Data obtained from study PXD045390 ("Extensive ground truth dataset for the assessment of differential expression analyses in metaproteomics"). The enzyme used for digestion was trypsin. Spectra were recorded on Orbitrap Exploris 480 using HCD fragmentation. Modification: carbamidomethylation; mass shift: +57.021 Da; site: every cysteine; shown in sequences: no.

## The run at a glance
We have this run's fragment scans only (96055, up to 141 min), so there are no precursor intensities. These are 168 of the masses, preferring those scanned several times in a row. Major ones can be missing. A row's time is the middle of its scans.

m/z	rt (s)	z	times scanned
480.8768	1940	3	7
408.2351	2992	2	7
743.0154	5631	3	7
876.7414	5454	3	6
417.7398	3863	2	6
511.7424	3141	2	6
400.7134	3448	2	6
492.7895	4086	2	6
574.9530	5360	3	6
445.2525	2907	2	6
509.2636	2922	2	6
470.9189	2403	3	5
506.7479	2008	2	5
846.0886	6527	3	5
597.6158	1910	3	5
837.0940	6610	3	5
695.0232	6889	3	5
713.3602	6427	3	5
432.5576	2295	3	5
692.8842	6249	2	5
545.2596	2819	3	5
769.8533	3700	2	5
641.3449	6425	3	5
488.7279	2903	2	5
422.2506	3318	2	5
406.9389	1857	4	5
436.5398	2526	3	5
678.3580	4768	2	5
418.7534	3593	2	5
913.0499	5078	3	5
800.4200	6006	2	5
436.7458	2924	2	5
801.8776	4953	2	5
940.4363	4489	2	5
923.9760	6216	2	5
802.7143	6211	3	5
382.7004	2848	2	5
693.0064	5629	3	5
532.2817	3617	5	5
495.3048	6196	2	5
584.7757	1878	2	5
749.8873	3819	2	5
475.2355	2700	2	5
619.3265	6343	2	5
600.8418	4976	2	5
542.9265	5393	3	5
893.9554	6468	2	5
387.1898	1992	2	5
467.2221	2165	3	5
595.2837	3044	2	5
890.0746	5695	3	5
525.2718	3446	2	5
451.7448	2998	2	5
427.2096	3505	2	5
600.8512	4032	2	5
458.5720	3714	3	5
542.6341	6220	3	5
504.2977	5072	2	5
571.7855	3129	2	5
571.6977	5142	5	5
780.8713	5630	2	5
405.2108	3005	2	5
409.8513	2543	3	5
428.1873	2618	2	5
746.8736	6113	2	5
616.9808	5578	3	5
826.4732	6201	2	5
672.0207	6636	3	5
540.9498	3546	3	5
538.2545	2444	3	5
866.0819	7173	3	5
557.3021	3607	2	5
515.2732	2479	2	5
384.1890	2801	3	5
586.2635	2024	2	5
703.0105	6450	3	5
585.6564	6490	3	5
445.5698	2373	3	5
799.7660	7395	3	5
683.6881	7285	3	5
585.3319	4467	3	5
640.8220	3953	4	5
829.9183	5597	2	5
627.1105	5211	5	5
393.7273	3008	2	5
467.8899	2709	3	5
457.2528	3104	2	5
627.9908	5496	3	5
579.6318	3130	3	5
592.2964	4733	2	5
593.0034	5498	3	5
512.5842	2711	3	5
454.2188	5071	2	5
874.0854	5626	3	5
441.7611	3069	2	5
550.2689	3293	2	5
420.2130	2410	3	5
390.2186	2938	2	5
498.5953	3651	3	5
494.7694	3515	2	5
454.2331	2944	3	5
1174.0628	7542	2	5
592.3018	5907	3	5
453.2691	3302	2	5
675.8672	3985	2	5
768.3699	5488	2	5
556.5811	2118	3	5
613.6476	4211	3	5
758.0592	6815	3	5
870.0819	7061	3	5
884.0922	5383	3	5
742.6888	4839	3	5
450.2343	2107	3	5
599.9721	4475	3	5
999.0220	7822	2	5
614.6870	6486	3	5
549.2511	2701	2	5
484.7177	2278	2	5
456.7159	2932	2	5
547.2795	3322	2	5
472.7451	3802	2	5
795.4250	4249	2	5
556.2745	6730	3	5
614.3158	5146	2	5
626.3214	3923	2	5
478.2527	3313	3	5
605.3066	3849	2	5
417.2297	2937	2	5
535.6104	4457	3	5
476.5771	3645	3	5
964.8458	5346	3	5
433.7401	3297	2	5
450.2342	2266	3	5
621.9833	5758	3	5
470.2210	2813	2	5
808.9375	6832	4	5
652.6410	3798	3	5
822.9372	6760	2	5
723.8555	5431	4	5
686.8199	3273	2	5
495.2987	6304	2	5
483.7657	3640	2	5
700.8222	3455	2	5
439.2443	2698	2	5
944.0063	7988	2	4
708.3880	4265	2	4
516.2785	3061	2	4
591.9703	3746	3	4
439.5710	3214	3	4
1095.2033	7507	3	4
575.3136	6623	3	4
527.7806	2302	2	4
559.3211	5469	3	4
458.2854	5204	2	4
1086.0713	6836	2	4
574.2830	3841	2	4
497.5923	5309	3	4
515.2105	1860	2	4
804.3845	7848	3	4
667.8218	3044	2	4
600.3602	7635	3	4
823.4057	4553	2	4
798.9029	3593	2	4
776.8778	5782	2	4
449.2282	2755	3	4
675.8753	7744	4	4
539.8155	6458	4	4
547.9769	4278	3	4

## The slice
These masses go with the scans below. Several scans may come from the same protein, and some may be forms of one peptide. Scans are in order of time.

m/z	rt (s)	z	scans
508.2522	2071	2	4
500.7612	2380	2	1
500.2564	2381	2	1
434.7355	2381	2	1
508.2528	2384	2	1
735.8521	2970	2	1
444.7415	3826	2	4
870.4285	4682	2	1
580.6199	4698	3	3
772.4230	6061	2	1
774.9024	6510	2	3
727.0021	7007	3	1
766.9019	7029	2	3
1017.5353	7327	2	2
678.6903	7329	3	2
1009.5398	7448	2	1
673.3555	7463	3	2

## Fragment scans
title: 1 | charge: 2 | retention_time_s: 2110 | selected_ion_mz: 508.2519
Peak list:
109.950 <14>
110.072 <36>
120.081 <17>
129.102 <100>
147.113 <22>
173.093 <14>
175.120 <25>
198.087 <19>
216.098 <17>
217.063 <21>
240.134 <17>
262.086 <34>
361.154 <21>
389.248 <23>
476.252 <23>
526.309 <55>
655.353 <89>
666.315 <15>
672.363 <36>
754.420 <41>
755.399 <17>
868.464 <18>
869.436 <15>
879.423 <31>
Likeliest peptide: M[+15.9949]NVEHTLR (confidence 0.99)
Peak annotations: 175.120 = y1, 389.248 = y3, 526.309 = y4, 655.353 = y5, 754.420 = y6, 868.464 = y7, 262.086 = b2, 361.154 = b3, 198.087 = b2-64, 476.252 = precursor-64^2+, 110.072 = immonium H

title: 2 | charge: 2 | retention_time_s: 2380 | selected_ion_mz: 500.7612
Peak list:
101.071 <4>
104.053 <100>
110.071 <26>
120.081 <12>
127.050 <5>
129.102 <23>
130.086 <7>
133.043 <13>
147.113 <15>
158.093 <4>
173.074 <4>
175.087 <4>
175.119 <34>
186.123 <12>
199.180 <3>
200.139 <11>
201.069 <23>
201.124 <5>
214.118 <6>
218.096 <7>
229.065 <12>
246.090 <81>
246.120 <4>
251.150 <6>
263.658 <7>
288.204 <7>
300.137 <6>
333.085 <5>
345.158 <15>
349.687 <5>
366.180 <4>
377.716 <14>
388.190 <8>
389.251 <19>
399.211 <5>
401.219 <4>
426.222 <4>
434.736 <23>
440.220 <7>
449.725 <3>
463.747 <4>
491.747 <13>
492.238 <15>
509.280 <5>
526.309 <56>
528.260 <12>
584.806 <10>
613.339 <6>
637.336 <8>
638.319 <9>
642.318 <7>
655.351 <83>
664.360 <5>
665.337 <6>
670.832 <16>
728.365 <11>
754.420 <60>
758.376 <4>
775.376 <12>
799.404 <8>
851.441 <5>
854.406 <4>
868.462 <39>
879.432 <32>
Likeliest peptide: MNVEHTLR isolated at M+1 (confidence 0.90)
Peak annotations: 175.119 = y1, 288.204 = y2, 389.251 = y3, 526.309 = y4, 263.658 = y4^2+, 655.351 = y5, 754.420 = y6, 377.716 = y6^2+, 868.462 = y7, 434.736 = y7^2+, 246.090 = b2, 345.158 = b3, 158.093 = y1-17, 509.280 = y4-17, 637.336 = y5-18, 638.319 = y5-17, 851.441 = y7-17, 426.222 = y7-17^2+, 229.065 = b2-17, 218.096 = a2, 186.123 = internal NV-28, 214.118 = internal NV, 366.180 = internal VEH, 104.053 = immonium M, 110.071 = immonium H

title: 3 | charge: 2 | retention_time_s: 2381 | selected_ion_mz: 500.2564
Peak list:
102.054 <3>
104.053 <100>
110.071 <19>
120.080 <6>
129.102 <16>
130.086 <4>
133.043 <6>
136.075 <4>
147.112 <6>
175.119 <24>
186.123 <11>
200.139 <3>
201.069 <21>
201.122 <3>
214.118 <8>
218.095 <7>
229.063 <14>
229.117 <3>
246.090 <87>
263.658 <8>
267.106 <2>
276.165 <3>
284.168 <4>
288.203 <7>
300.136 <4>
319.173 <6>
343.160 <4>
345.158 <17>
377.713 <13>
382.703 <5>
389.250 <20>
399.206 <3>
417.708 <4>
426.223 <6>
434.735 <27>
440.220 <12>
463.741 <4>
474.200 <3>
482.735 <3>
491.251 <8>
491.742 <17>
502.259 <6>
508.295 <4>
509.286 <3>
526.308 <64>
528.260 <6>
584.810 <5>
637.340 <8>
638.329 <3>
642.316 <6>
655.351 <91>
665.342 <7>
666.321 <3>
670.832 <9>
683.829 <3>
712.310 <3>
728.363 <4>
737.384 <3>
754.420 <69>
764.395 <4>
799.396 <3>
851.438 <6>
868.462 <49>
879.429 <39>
Relative to scan 1, the neutral mass is about 15.99 Da lighter. Recurring here: scan 1's y1, y3, y4, y5, y6 and y7. Moved by the same mass: that scan's b2 to 246.090, b3 to 345.158.
Likeliest peptide: MNVEHTLR (confidence 0.99)
Peak annotations: 175.119 = y1, 288.203 = y2, 389.250 = y3, 526.308 = y4, 263.658 = y4^2+, 655.351 = y5, 754.420 = y6, 377.713 = y6^2+, 868.462 = y7, 434.735 = y7^2+, 246.090 = b2, 345.158 = b3, 474.200 = b4, 712.310 = b6, 508.295 = y4-18, 509.286 = y4-17, 637.340 = y5-18, 638.329 = y5-17, 319.173 = y5-18^2+, 851.438 = y7-17, 426.223 = y7-17^2+, 229.063 = b2-17, 218.095 = a2, 491.251 = precursor-18^2+, 491.742 = precursor-17^2+, 186.123 = internal NV-28, 201.122 = internal VE-28, 214.118 = internal NV, 229.117 = internal VE, 267.106 = internal EH, 343.160 = internal NVE, 102.054 = immonium E, 104.053 = immonium M, 110.071 = immonium H

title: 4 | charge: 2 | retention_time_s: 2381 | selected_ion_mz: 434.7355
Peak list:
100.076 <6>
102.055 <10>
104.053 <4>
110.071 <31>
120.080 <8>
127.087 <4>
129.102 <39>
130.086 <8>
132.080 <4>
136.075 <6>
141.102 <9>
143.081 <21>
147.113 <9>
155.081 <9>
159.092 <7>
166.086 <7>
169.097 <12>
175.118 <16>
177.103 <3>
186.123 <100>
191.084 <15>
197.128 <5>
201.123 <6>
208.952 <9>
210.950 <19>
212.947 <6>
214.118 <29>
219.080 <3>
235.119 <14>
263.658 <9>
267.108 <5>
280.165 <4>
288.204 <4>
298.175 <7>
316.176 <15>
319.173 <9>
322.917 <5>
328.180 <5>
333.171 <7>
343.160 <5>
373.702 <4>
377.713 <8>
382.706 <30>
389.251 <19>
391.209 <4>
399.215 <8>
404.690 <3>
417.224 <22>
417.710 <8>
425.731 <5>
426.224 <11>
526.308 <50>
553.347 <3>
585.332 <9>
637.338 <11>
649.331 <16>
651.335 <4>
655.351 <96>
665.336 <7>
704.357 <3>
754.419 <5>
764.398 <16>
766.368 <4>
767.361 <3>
Relative to scan 3, this peptide measures about 131.04 Da lighter. The peaks in common include scan 3's y1, y2, y3, y4, y4^2+, y5, y6 and y6^2+. Shifted by that mass: scan 3's b3 to 214.118 (b2 here), b4 to 343.160 (b3 here).
Likeliest peptide: NVEHTLR (confidence 0.99)
Peak annotations: 175.118 = y1, 288.204 = y2, 389.251 = y3, 526.308 = y4, 263.658 = y4^2+, 655.351 = y5, 328.180 = y5^2+, 754.419 = y6, 377.713 = y6^2+, 214.118 = b2, 343.160 = b3, 637.338 = y5-18, 319.173 = y5-18^2+, 186.123 = a2, 425.731 = precursor-18^2+, 426.224 = precursor-17^2+, 267.108 = internal EH, 102.055 = immonium E, 110.071 = immonium H

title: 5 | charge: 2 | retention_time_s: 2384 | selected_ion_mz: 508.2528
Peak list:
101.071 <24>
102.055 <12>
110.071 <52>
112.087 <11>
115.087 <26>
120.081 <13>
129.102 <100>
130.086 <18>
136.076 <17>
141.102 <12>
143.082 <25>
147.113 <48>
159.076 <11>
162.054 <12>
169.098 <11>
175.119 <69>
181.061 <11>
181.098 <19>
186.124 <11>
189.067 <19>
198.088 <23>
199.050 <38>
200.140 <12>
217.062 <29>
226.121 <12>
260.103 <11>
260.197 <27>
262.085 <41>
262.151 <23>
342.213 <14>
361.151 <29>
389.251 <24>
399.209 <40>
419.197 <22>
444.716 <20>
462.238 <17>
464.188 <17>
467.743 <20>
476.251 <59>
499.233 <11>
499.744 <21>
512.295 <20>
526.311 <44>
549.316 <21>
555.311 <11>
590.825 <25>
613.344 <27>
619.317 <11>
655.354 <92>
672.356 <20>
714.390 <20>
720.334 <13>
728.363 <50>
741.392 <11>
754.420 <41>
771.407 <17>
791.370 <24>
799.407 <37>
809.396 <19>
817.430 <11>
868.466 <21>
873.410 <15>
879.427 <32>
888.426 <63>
Same precursor as scan 1, but 5 min later. Shared peaks include that scan's b2, b3, y1, y3, y4, y5, y6 and y7.
Likeliest peptide: M[+15.9949]NVEHTLR (confidence 0.99)
Peak annotations: 175.119 = y1, 389.251 = y3, 526.311 = y4, 655.354 = y5, 754.420 = y6, 868.466 = y7, 262.085 = b2, 361.151 = b3, 198.088 = b2-64, 476.251 = precursor-64^2+, 499.744 = precursor-17^2+, 102.055 = immonium E, 110.071 = immonium H, 112.087 = immonium R-17

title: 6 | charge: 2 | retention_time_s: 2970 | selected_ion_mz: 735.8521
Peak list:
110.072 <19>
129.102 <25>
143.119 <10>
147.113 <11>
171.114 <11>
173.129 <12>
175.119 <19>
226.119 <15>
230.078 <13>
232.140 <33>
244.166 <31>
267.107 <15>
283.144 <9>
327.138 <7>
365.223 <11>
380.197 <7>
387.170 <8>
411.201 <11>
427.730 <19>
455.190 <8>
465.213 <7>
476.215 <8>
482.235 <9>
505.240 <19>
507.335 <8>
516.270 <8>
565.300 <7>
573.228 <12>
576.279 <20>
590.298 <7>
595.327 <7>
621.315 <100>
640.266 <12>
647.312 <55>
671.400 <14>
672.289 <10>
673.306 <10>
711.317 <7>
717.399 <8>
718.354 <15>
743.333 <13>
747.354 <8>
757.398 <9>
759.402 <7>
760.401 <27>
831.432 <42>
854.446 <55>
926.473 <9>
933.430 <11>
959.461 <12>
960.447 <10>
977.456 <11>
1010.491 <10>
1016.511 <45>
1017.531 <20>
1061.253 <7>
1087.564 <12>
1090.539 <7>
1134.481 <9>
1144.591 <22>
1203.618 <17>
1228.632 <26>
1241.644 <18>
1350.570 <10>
Likeliest peptide: NDPGAGQAIAAGTDGR (confidence 0.99)
Peak annotations: 175.119 = y1, 232.140 = y2, 505.240 = y5, 576.279 = y6, 647.312 = y7, 760.401 = y8, 831.432 = y9, 1016.511 = y11, 1087.564 = y12, 1144.591 = y13, 1241.644 = y14, 621.315 = y14^2+, 230.078 = b2, 455.190 = b5, 640.266 = b7, 711.317 = b8, 226.119 = internal PGA, 283.144 = internal PGAG, 411.201 = internal PGAGQ, 482.235 = internal PGAGQA

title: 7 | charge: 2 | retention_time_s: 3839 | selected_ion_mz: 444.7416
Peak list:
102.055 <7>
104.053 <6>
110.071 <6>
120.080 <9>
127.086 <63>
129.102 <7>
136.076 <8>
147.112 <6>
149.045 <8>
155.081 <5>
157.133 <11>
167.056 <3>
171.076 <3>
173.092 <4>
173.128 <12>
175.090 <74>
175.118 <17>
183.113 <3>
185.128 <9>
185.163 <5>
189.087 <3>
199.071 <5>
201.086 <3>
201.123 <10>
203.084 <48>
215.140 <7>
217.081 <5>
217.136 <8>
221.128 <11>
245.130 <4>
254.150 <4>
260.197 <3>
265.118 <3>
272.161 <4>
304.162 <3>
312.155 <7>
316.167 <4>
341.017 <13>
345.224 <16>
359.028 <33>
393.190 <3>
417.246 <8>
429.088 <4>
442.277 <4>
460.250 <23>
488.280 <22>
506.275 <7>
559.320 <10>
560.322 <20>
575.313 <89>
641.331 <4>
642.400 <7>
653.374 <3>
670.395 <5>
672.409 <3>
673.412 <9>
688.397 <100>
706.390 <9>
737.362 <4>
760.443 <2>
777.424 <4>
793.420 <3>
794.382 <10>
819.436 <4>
Likeliest peptide: SELAALER (confidence 0.90); ESLVDGIR (confidence 0.10)
Peak annotations, taking the likeliest candidate: 175.118 = y1, 304.162 = y2, 417.246 = y3, 488.280 = y4, 559.320 = y5, 672.409 = y6, 217.081 = b2, 199.071 = b2-18, 312.155 = b3-18, 189.087 = a2, 102.055 = immonium E

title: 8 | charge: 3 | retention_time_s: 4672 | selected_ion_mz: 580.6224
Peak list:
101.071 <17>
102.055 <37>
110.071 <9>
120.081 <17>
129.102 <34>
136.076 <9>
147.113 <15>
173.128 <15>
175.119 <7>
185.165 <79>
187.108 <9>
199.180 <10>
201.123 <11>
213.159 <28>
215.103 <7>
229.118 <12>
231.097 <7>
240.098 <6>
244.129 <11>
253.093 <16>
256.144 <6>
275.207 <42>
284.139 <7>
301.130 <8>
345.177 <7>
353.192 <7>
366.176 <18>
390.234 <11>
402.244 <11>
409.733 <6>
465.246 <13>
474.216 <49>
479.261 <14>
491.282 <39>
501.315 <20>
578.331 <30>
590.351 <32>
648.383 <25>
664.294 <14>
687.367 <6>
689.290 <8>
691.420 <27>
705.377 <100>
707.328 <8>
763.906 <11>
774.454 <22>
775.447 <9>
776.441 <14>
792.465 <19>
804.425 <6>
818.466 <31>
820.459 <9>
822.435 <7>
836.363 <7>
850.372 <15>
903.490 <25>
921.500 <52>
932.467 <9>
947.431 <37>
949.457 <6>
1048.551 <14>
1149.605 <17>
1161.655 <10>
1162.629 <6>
Likeliest peptide: YHFTSAEQQFVNLR (confidence 0.90)
Peak annotations: 175.119 = y1, 402.244 = y3, 501.315 = y4, 648.383 = y5, 776.441 = y6, 301.130 = b2, 836.363 = b7, 101.071 = immonium Q, 102.055 = immonium E, 110.071 = immonium H, 120.081 = immonium F, 136.076 = immonium Y
Probable second peptide in the scan: VIDHLLTEIDVTDKK (3+, m/z 580.32): 147.113 = y1, 213.159 = b2, 275.207 = y2, 390.234 = y3, 465.246 = b4, 491.282 = y4, 578.331 = b5, 590.351 = y5, 705.377 = y6, 792.465 = b7, 818.466 = y7, 921.500 = b8, 1048.551 = y9

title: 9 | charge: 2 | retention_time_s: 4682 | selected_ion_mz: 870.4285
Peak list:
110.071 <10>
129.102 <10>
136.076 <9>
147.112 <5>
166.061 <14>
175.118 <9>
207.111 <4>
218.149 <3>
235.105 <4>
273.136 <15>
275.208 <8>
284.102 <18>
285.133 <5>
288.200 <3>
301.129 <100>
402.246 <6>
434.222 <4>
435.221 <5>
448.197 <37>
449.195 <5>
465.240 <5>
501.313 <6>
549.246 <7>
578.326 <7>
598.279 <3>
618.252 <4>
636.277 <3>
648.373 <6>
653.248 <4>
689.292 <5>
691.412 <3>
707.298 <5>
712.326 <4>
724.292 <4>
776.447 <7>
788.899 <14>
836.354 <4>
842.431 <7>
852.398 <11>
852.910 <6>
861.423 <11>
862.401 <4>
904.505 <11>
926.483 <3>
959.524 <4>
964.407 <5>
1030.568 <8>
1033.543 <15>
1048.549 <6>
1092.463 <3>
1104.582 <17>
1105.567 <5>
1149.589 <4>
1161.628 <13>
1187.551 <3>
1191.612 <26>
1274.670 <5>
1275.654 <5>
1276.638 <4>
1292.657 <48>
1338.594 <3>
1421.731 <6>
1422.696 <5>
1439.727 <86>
Same neutral mass as scan 8, in a different charge state and at about the same time. Shared peaks include scan 8's b2, b7, y1, y3, y4, y5 and y6.
Likeliest peptide: YHFTSAEQQFVNLR (confidence 0.99)
Peak annotations: 175.118 = y1, 288.200 = y2, 402.246 = y3, 501.313 = y4, 648.373 = y5, 776.447 = y6, 904.505 = y7, 1033.543 = y8, 1104.582 = y9, 1191.612 = y10, 1292.657 = y11, 1439.727 = y12, 788.899 = y13^2+, 301.129 = b2, 448.197 = b3, 549.246 = b4, 636.277 = b5, 836.354 = b7, 964.407 = b8, 1092.463 = b9, 1338.594 = b11, 1421.731 = y12-18, 1422.696 = y12-17, 273.136 = a2, 861.423 = precursor-18^2+, 285.133 = internal HF, 110.071 = immonium H, 136.076 = immonium Y
Probable second peptide in the scan: VIDHLLTEIDVTDKK (2+, m/z 869.99): 147.112 = y1, 275.208 = y2, 578.326 = b5, 691.412 = b6, 1048.549 = y9, 1161.628 = y10

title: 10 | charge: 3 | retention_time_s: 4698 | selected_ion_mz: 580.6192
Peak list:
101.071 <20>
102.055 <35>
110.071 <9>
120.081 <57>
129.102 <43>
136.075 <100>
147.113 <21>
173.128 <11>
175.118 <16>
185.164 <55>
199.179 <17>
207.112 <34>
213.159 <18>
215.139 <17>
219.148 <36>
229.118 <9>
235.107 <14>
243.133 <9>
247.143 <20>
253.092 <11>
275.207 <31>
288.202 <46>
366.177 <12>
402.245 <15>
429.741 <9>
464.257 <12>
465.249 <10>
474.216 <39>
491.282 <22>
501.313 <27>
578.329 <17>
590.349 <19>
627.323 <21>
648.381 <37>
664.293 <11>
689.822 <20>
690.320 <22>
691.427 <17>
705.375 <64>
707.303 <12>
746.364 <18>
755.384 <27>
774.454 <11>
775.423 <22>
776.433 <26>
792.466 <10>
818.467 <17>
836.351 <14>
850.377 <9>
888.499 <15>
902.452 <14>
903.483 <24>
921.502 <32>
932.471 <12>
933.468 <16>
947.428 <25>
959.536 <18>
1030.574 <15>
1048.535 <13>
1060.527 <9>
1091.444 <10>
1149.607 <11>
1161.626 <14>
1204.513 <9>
The same neutral mass as scan 9, at another charge and at about the same time. Recurring here: scan 9's b7, y1, y2, y3, y4, y5 and y6.
Likeliest peptide: YHFTSAEQQFVNLR (confidence 0.98)
Peak annotations: 175.118 = y1, 288.202 = y2, 402.245 = y3, 501.313 = y4, 648.381 = y5, 776.433 = y6, 836.351 = b7, 101.071 = immonium Q, 102.055 = immonium E, 110.071 = immonium H, 120.081 = immonium F, 136.075 = immonium Y
Probable second peptide in the scan: VIDHLLTEIDVTDKK (3+, m/z 580.32): 147.113 = y1, 213.159 = b2, 275.207 = y2, 491.282 = y4, 578.329 = b5, 590.349 = y5, 705.375 = y6, 921.502 = b8, 1149.607 = b10, 1161.626 = y10

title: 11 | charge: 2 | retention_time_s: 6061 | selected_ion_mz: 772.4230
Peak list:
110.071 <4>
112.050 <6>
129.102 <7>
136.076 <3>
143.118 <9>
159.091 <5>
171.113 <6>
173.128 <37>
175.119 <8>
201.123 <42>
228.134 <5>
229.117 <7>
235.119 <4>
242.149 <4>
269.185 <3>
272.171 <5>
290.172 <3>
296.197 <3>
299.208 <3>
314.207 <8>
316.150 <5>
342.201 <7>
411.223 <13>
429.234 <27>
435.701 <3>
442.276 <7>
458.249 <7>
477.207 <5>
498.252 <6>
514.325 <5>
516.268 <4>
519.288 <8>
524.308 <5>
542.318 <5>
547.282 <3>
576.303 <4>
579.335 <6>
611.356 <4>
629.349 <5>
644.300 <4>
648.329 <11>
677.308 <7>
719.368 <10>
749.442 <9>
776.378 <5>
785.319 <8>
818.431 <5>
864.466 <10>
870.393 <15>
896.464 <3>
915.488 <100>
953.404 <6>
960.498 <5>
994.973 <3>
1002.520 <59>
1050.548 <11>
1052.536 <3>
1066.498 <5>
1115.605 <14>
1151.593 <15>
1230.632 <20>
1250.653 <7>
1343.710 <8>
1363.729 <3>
Likeliest peptide: SILDLSPVAEGSTVR (confidence 0.99)
Peak annotations: 175.119 = y1, 519.288 = y5, 648.329 = y6, 719.368 = y7, 818.431 = y8, 915.488 = y9, 458.249 = y9^2+, 1002.520 = y10, 1115.605 = y11, 1230.632 = y12, 1343.710 = y13, 201.123 = b2, 314.207 = b3, 429.234 = b4, 542.318 = b5, 629.349 = b6, 296.197 = b3-18, 411.223 = b4-18, 524.308 = b5-18, 1151.593 = b12-18, 173.128 = a2, 514.325 = a5, 143.118 = internal VA-28, 171.113 = internal VA, 229.117 = internal LD, 316.150 = internal DLS, 342.201 = internal ILD

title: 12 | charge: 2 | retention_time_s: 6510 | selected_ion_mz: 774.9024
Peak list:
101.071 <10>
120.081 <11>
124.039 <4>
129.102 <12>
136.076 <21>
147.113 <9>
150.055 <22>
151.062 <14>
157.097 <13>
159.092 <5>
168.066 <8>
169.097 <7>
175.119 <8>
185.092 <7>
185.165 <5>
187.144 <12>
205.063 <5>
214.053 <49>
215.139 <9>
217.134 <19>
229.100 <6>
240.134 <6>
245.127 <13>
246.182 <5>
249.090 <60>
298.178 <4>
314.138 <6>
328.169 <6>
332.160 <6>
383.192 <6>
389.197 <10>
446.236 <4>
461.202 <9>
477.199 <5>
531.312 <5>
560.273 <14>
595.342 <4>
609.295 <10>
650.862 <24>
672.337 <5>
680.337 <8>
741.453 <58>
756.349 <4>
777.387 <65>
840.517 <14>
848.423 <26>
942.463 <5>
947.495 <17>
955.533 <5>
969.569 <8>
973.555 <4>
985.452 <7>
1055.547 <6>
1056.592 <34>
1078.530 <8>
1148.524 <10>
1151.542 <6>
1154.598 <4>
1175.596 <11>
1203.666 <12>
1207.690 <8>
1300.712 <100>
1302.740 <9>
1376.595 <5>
Likeliest peptide: TM[+15.9949]PFSEVPLGDIVK (confidence 0.99)
Peak annotations: 147.113 = y1, 246.182 = y2, 531.312 = y5, 741.453 = y7, 840.517 = y8, 969.569 = y9, 1056.592 = y10, 1203.666 = y11, 1300.712 = y12, 650.862 = y12^2+, 249.090 = b2, 129.102 = y1-18, 185.092 = b2-64, 332.160 = internal PFS, 383.192 = internal PLGD, 461.202 = internal PFSE, 560.273 = internal PFSEV, 595.342 = internal PLGDIV, 120.081 = immonium F
Probable second peptide in the scan: EKWDLPTDYPMVAPAYAEAR (3+, m/z 775.04): 175.119 = y1, 446.236 = y4, 609.295 = y5, 672.337 = b5, 680.337 = y6, 777.387 = y7, 848.423 = y8, 947.495 = y9, 1078.530 = y10, 1148.524 = b9

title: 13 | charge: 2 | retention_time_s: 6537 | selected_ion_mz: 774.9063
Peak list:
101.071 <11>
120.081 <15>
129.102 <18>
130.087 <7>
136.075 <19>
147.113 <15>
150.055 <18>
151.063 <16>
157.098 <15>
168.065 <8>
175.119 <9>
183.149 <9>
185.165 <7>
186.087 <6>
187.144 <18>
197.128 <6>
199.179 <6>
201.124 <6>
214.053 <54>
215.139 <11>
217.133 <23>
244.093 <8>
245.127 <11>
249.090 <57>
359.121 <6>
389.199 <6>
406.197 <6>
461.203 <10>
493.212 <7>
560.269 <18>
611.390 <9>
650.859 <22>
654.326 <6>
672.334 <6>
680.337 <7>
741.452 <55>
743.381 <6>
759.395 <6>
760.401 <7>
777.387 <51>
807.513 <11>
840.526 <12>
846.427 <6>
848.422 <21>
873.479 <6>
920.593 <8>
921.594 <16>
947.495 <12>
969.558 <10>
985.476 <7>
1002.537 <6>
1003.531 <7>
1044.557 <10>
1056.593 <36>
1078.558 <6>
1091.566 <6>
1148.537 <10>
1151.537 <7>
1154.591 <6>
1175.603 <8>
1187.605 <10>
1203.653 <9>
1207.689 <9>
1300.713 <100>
Same precursor as scan 12 and at about the same time. The peaks in common include scan 12's y1, y7, y8, y9, y10, y11, y12 and y12^2+.
Likeliest peptide: TM[+15.9949]PFSEVPLGDIVK (confidence 0.99)
Peak annotations: 147.113 = y1, 741.452 = y7, 840.526 = y8, 969.558 = y9, 1056.593 = y10, 1203.653 = y11, 1300.713 = y12, 650.859 = y12^2+, 249.090 = b2, 493.212 = b4, 129.102 = y1-18, 130.087 = y1-17, 461.203 = internal PFSE, 560.269 = internal PFSEV, 120.081 = immonium F
Probable second peptide in the scan: EKWDLPTDYPMVAPAYAEAR (3+, m/z 775.04): 175.119 = y1, 672.334 = b5, 680.337 = y6, 777.387 = y7, 848.422 = y8, 947.495 = y9

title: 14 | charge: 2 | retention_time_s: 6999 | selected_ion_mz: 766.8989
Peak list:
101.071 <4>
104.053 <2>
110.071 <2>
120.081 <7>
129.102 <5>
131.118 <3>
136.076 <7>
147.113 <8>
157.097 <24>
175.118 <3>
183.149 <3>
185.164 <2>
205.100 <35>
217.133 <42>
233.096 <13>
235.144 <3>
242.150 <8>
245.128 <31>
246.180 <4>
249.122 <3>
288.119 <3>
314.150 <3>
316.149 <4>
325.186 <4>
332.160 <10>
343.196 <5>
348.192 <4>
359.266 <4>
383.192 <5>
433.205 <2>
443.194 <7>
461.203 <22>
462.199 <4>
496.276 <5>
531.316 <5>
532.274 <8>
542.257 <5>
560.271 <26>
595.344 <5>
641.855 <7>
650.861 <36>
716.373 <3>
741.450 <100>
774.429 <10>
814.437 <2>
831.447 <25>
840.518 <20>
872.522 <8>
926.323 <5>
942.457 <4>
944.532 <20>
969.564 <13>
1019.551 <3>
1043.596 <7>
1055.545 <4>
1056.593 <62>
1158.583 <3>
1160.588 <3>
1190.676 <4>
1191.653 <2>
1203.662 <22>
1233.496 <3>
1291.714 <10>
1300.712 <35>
Against scan 12, this peptide measures about 16.01 Da lighter. Shared peaks include that scan's y5, y7, y8, y9, y10, y11, y12 and y12^2+.
Likeliest peptide: TMPFSEVPLGDIVK (confidence 0.90)
Peak annotations: 147.113 = y1, 246.180 = y2, 359.266 = y3, 531.316 = y5, 741.450 = y7, 840.518 = y8, 969.564 = y9, 1056.593 = y10, 1203.662 = y11, 1300.712 = y12, 650.861 = y12^2+, 233.096 = b2, 129.102 = y1-18, 641.855 = y12-18^2+, 205.100 = a2, 217.133 = internal PF-28, 245.128 = internal PF, 314.150 = internal PFS-18, 316.149 = internal SEV, 332.160 = internal PFS, 383.192 = internal PLGD, 461.203 = internal PFSE, 496.276 = internal PLGDI, 560.271 = internal PFSEV, 595.344 = internal PLGDIV, 104.053 = immonium M, 120.081 = immonium F
Probable second peptide in the scan: LQTFVLGPGFGIGAR (2+, m/z 766.94): 175.118 = y1, 242.150 = b2, 343.196 = b3, 774.429 = y8, 831.447 = y9, 944.532 = y10, 1043.596 = y11, 1291.714 = y13

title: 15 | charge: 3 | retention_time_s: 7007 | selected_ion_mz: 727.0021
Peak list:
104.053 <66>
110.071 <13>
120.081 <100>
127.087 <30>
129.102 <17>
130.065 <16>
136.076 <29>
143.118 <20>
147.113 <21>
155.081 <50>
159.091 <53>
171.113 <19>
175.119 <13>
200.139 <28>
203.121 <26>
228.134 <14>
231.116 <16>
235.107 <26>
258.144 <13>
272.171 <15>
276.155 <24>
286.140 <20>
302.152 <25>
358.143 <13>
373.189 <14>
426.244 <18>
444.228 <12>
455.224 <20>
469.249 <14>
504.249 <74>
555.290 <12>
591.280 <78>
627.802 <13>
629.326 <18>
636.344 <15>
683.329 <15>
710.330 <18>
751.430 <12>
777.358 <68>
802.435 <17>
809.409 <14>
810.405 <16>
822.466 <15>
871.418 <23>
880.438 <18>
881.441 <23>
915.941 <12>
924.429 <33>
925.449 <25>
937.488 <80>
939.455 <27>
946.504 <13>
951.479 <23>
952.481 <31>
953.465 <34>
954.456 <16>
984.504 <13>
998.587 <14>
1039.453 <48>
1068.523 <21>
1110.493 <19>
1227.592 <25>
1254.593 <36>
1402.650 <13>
Likeliest peptide: GPFPRPVADMADFWSPMEK isolated at M+1 (confidence 0.90)
Peak annotations: 147.113 = y1, 276.155 = y2, 504.249 = y4, 591.280 = y5, 777.358 = y6, 924.429 = y7, 1039.453 = y8, 1110.493 = y9, 155.081 = b2, 302.152 = b3, 751.430 = b7, 822.466 = b8, 937.488 = b9, 469.249 = b9^2+, 1068.523 = b10, 1254.593 = b12, 627.802 = b12^2+, 129.102 = y1-18, 258.144 = y2-18, 127.087 = a2, 143.118 = internal VA-28, 171.113 = internal VA, 286.140 = internal VAD, 358.143 = internal PME, 636.344 = internal PRPVAD, 104.053 = immonium M, 120.081 = immonium F, 159.091 = immonium W

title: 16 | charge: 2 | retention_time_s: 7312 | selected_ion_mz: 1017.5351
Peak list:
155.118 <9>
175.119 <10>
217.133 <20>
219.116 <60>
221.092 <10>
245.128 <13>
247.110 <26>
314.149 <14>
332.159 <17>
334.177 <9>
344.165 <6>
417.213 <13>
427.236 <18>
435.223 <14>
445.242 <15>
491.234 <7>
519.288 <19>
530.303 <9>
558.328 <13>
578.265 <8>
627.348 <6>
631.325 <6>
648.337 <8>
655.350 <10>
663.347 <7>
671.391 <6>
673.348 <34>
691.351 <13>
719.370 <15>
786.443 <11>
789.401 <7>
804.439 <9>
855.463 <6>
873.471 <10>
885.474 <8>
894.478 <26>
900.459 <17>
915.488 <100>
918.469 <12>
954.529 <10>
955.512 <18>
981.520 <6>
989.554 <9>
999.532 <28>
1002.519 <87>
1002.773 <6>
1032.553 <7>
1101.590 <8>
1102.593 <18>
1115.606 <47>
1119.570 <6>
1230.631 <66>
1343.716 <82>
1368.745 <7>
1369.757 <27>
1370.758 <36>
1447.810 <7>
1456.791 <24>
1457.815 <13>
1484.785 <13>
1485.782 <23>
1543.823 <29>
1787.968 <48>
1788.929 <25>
Likeliest peptide: M[+15.9949]VPFSILDLSPVAEGSSIR (confidence 0.75); M[+15.9949]VPFSILDLSPVAEGSTVR (confidence 0.15)
Peak annotations, taking the likeliest candidate: 175.119 = y1, 519.288 = y5, 648.337 = y6, 719.370 = y7, 915.488 = y9, 1002.519 = y10, 1115.606 = y11, 1230.631 = y12, 1343.716 = y13, 1456.791 = y14, 1543.823 = y15, 1787.968 = y17, 894.478 = y17^2+, 247.110 = b2, 344.165 = b3, 491.234 = b4, 578.265 = b5, 691.351 = b6, 804.439 = b7, 1032.553 = b9, 1119.570 = b10, 445.242 = y4-17, 663.347 = y13-18^2+, 885.474 = y17-18^2+, 427.236 = b4-64, 627.348 = b6-64, 673.348 = b6-18, 855.463 = b8-64, 1368.745 = b13-18, 219.116 = a2, 217.133 = internal PF-28, 245.128 = internal PF, 314.149 = internal PFS-18, 332.159 = internal PFS, 558.328 = internal PFSIL

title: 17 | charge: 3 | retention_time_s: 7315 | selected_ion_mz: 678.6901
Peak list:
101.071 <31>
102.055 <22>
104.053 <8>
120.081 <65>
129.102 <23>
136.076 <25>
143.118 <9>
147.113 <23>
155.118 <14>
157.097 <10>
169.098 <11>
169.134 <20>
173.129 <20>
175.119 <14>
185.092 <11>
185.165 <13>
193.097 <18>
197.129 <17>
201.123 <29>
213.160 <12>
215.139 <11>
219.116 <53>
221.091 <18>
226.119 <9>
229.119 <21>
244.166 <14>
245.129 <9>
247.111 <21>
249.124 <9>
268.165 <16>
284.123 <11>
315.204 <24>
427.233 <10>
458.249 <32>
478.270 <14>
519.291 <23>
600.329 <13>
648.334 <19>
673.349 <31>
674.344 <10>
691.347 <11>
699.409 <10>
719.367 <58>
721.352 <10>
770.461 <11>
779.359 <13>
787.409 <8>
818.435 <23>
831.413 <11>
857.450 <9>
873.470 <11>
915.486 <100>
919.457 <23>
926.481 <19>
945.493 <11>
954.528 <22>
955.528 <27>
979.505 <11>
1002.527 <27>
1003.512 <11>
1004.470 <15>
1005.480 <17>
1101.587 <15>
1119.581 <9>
Likeliest peptide: M[+15.9949]VPFSILDLSPVAEGSSIR (confidence 0.75); M[+15.9949]VPFSILDLSPVAEGSTVR (confidence 0.15)
Peak annotations, taking the likeliest candidate: 175.119 = y1, 519.291 = y5, 648.334 = y6, 719.367 = y7, 818.435 = y8, 915.486 = y9, 458.249 = y9^2+, 1002.527 = y10, 247.111 = b2, 691.347 = b6, 919.457 = b8, 1119.581 = b10, 427.233 = b4-64, 219.116 = a2, 157.097 = internal SP-28, 169.134 = internal VP-28, 173.129 = internal SI-28, 185.092 = internal SP, 197.129 = internal VP, 201.123 = internal SI, 229.119 = internal LD, 245.129 = internal PF, 268.165 = internal PVA, 102.055 = immonium E, 104.053 = immonium M, 120.081 = immonium F

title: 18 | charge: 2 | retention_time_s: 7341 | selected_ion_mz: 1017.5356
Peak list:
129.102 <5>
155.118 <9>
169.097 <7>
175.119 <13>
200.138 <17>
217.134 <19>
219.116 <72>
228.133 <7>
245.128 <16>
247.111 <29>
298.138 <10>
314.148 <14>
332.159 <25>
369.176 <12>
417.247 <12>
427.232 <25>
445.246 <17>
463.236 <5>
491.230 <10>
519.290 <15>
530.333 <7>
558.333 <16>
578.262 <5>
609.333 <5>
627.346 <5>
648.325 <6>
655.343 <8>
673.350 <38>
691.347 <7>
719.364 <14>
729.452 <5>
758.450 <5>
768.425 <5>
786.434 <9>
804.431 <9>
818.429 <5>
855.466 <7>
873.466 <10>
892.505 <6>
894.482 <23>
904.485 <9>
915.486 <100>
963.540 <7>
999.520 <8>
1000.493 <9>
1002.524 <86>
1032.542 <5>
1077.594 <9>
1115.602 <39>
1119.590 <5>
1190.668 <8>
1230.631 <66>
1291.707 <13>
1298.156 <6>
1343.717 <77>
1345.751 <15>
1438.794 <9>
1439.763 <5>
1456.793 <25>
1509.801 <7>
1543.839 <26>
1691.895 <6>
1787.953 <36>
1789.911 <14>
Likeliest peptide: M[+15.9949]VPFSILDLSPVAEGSSIR (confidence 0.75); M[+15.9949]VPFSILDLSPVAEGSTVR (confidence 0.15)
Peak annotations, taking the likeliest candidate: 175.119 = y1, 519.290 = y5, 648.325 = y6, 719.364 = y7, 818.429 = y8, 915.486 = y9, 1002.524 = y10, 1115.602 = y11, 1230.631 = y12, 1343.717 = y13, 1456.793 = y14, 1543.839 = y15, 1787.953 = y17, 894.482 = y17^2+, 247.111 = b2, 491.230 = b4, 578.262 = b5, 691.347 = b6, 804.431 = b7, 1032.542 = b9, 1119.590 = b10, 445.246 = y4-17, 1438.794 = y14-18, 1439.763 = y14-17, 427.232 = b4-64, 627.346 = b6-64, 855.466 = b8-64, 219.116 = a2, 463.236 = a4, 217.134 = internal PF-28, 245.128 = internal PF, 314.148 = internal PFS-18, 332.159 = internal PFS, 673.350 = internal PFSILD

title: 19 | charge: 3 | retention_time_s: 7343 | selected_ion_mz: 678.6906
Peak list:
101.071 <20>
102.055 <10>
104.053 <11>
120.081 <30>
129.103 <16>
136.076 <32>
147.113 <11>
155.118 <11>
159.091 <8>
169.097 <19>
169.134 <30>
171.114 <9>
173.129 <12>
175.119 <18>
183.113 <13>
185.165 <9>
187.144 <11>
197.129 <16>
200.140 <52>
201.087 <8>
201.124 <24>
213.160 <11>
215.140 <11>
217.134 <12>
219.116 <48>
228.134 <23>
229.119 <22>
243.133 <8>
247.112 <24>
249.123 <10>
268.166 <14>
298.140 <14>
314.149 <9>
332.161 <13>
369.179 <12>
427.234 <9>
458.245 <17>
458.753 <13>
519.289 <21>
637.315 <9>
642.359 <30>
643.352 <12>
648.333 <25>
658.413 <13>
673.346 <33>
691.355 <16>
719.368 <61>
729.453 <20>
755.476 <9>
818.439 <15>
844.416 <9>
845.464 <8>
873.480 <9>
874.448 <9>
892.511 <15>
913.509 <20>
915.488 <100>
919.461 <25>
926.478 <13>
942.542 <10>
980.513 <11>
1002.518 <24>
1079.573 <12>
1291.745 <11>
Likeliest peptide: M[+15.9949]VPFSILDLSPVAEGSSIR (confidence 0.75); M[+15.9949]VPFSILDLSPVAEGSTVR (confidence 0.15)
Peak annotations, taking the likeliest candidate: 175.119 = y1, 519.289 = y5, 648.333 = y6, 719.368 = y7, 818.439 = y8, 915.488 = y9, 458.245 = y9^2+, 1002.518 = y10, 247.112 = b2, 691.355 = b6, 919.461 = b8, 183.113 = b2-64, 427.234 = b4-64, 673.346 = b6-18, 219.116 = a2, 268.166 = internal PVA, 314.149 = internal PFS-18, 332.161 = internal PFS, 102.055 = immonium E, 104.053 = immonium M, 120.081 = immonium F

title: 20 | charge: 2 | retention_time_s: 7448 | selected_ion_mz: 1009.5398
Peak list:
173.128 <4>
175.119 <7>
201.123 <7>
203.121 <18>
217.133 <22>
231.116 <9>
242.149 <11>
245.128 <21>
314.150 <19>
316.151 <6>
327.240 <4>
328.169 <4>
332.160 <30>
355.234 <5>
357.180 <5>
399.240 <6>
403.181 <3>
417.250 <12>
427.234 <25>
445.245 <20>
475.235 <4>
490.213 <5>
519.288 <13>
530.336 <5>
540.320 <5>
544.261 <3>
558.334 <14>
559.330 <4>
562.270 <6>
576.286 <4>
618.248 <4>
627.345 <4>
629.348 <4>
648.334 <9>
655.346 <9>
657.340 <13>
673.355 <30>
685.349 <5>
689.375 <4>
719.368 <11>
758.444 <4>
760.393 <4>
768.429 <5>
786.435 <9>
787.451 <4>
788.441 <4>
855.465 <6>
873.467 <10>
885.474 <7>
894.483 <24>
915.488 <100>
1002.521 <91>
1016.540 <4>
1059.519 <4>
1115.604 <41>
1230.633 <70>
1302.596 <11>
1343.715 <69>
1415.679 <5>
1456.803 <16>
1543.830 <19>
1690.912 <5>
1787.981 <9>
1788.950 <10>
Likeliest peptide: MVPFSILDLSPVAEGSSIR (confidence 0.85); MVPFSILDLSPVAEGSTVR (confidence 0.05)
Peak annotations, taking the likeliest candidate: 175.119 = y1, 519.288 = y5, 648.334 = y6, 719.368 = y7, 915.488 = y9, 1002.521 = y10, 1115.604 = y11, 1230.633 = y12, 1343.715 = y13, 1456.803 = y14, 1543.830 = y15, 1690.912 = y16, 894.483 = y17^2+, 231.116 = b2, 328.169 = b3, 475.235 = b4, 562.270 = b5, 788.441 = b7, 1016.540 = b9, 445.245 = y4-17, 885.474 = y17-18^2+, 544.261 = b5-18, 657.340 = b6-18, 203.121 = a2, 173.128 = internal SI-28, 201.123 = internal SI, 217.133 = internal PF-28, 245.128 = internal PF, 314.150 = internal PFS-18, 316.151 = internal DLS, 332.160 = internal PFS, 673.355 = internal PFSILD

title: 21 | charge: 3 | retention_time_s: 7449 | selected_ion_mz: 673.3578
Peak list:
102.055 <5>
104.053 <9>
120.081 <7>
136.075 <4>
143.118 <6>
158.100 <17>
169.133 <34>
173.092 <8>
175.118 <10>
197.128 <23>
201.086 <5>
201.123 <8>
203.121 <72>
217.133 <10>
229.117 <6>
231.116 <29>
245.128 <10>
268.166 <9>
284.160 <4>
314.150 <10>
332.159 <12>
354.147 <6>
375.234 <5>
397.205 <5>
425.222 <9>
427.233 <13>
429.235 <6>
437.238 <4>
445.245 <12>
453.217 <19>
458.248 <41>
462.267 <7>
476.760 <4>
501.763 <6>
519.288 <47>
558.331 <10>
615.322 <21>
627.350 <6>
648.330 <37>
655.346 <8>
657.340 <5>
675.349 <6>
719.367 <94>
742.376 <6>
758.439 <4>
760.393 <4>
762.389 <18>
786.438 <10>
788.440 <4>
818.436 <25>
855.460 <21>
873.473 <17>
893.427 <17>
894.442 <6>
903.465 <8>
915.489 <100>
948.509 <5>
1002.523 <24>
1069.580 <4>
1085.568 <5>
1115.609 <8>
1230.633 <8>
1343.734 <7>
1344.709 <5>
The same neutral mass as scan 20, in a different charge state and at about the same time. Recurring here: that scan's y1, y5, y6, y7, y9, y10, y11 and y12.
Likeliest peptide: MVPFSILDLSPVAEGSSIR (confidence 0.85)
Peak annotations: 175.118 = y1, 375.234 = y3, 462.267 = y4, 519.288 = y5, 648.330 = y6, 719.367 = y7, 818.436 = y8, 915.489 = y9, 458.248 = y9^2+, 1002.523 = y10, 501.763 = y10^2+, 1115.609 = y11, 1230.633 = y12, 231.116 = b2, 675.349 = b6, 788.440 = b7, 903.465 = b8, 445.245 = y4-17, 657.340 = b6-18, 1085.568 = b10-18, 203.121 = a2, 169.133 = internal VP-28, 173.092 = internal AE-28, 197.128 = internal VP, 201.086 = internal AE, 201.123 = internal SI, 217.133 = internal PF-28, 229.117 = internal LD, 245.128 = internal PF, 268.166 = internal PVA, 284.160 = internal SPV, 314.150 = internal PFS-18, 332.159 = internal PFS, 397.205 = internal PVAE, 429.235 = internal SILD, 558.331 = internal PFSIL, 102.055 = immonium E, 104.053 = immonium M, 120.081 = immonium F

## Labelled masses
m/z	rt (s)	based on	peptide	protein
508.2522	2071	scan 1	M[+15.9949]NVEHTLR	Luciferase-like monooxygenase (Q1MC58)
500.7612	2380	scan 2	MNVEHTLR isolated at M+1	Luciferase-like monooxygenase (Q1MC58)
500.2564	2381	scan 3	MNVEHTLR	Luciferase-like monooxygenase (Q1MC58)
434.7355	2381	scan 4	NVEHTLR	Luciferase-like monooxygenase (Q1MC58)
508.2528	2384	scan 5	M[+15.9949]NVEHTLR	Luciferase-like monooxygenase (Q1MC58)
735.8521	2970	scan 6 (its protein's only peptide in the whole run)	NDPGAGQAIAAGTDGR	Transmembrane rhomboid family protein (Q1MB78) (rests on one peptide)
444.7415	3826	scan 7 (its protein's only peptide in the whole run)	SELAALER	Cilia- and flagella-associated protein 58 central coiled coil domain-containing protein (A8HUA7) (rests on one peptide)
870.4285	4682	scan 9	YHFTSAEQQFVNLR	Luciferase-like monooxygenase (Q1MC58)
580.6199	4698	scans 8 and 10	YHFTSAEQQFVNLR	Luciferase-like monooxygenase (Q1MC58)
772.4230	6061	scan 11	SILDLSPVAEGSTVR	Luciferase-like monooxygenase (Q1MC58)
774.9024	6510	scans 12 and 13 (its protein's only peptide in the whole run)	TM[+15.9949]PFSEVPLGDIVK	(3R)-hydroxymyristoyl-[acyl carrier protein] dehydratase like protein (Q1MFG8) (rests on one peptide)
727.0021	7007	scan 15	GPFPRPVADMADFWSPMEK isolated at M+1	Luciferase-like monooxygenase (Q1MC58)
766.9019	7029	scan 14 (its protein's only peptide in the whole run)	TMPFSEVPLGDIVK	(3R)-hydroxymyristoyl-[acyl carrier protein] dehydratase like protein (Q1MFG8) (rests on one peptide)
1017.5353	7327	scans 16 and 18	M[+15.9949]VPFSILDLSPVAEGSSIR (uncertain)	-
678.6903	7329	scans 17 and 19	M[+15.9949]VPFSILDLSPVAEGSSIR (uncertain)	-
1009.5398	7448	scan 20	MVPFSILDLSPVAEGSSIR	-
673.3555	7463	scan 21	MVPFSILDLSPVAEGSSIR	-

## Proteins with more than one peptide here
- Scans 1, 2, 3, 4, 5, 8, 9, 10, 11 and 15: 5 peptides of Luciferase-like monooxygenase (RL3984, Q1MC58, Rhizobium johnstonii). These scans cover residues 5-19, 233-246 and 251-277 of its 333 residues.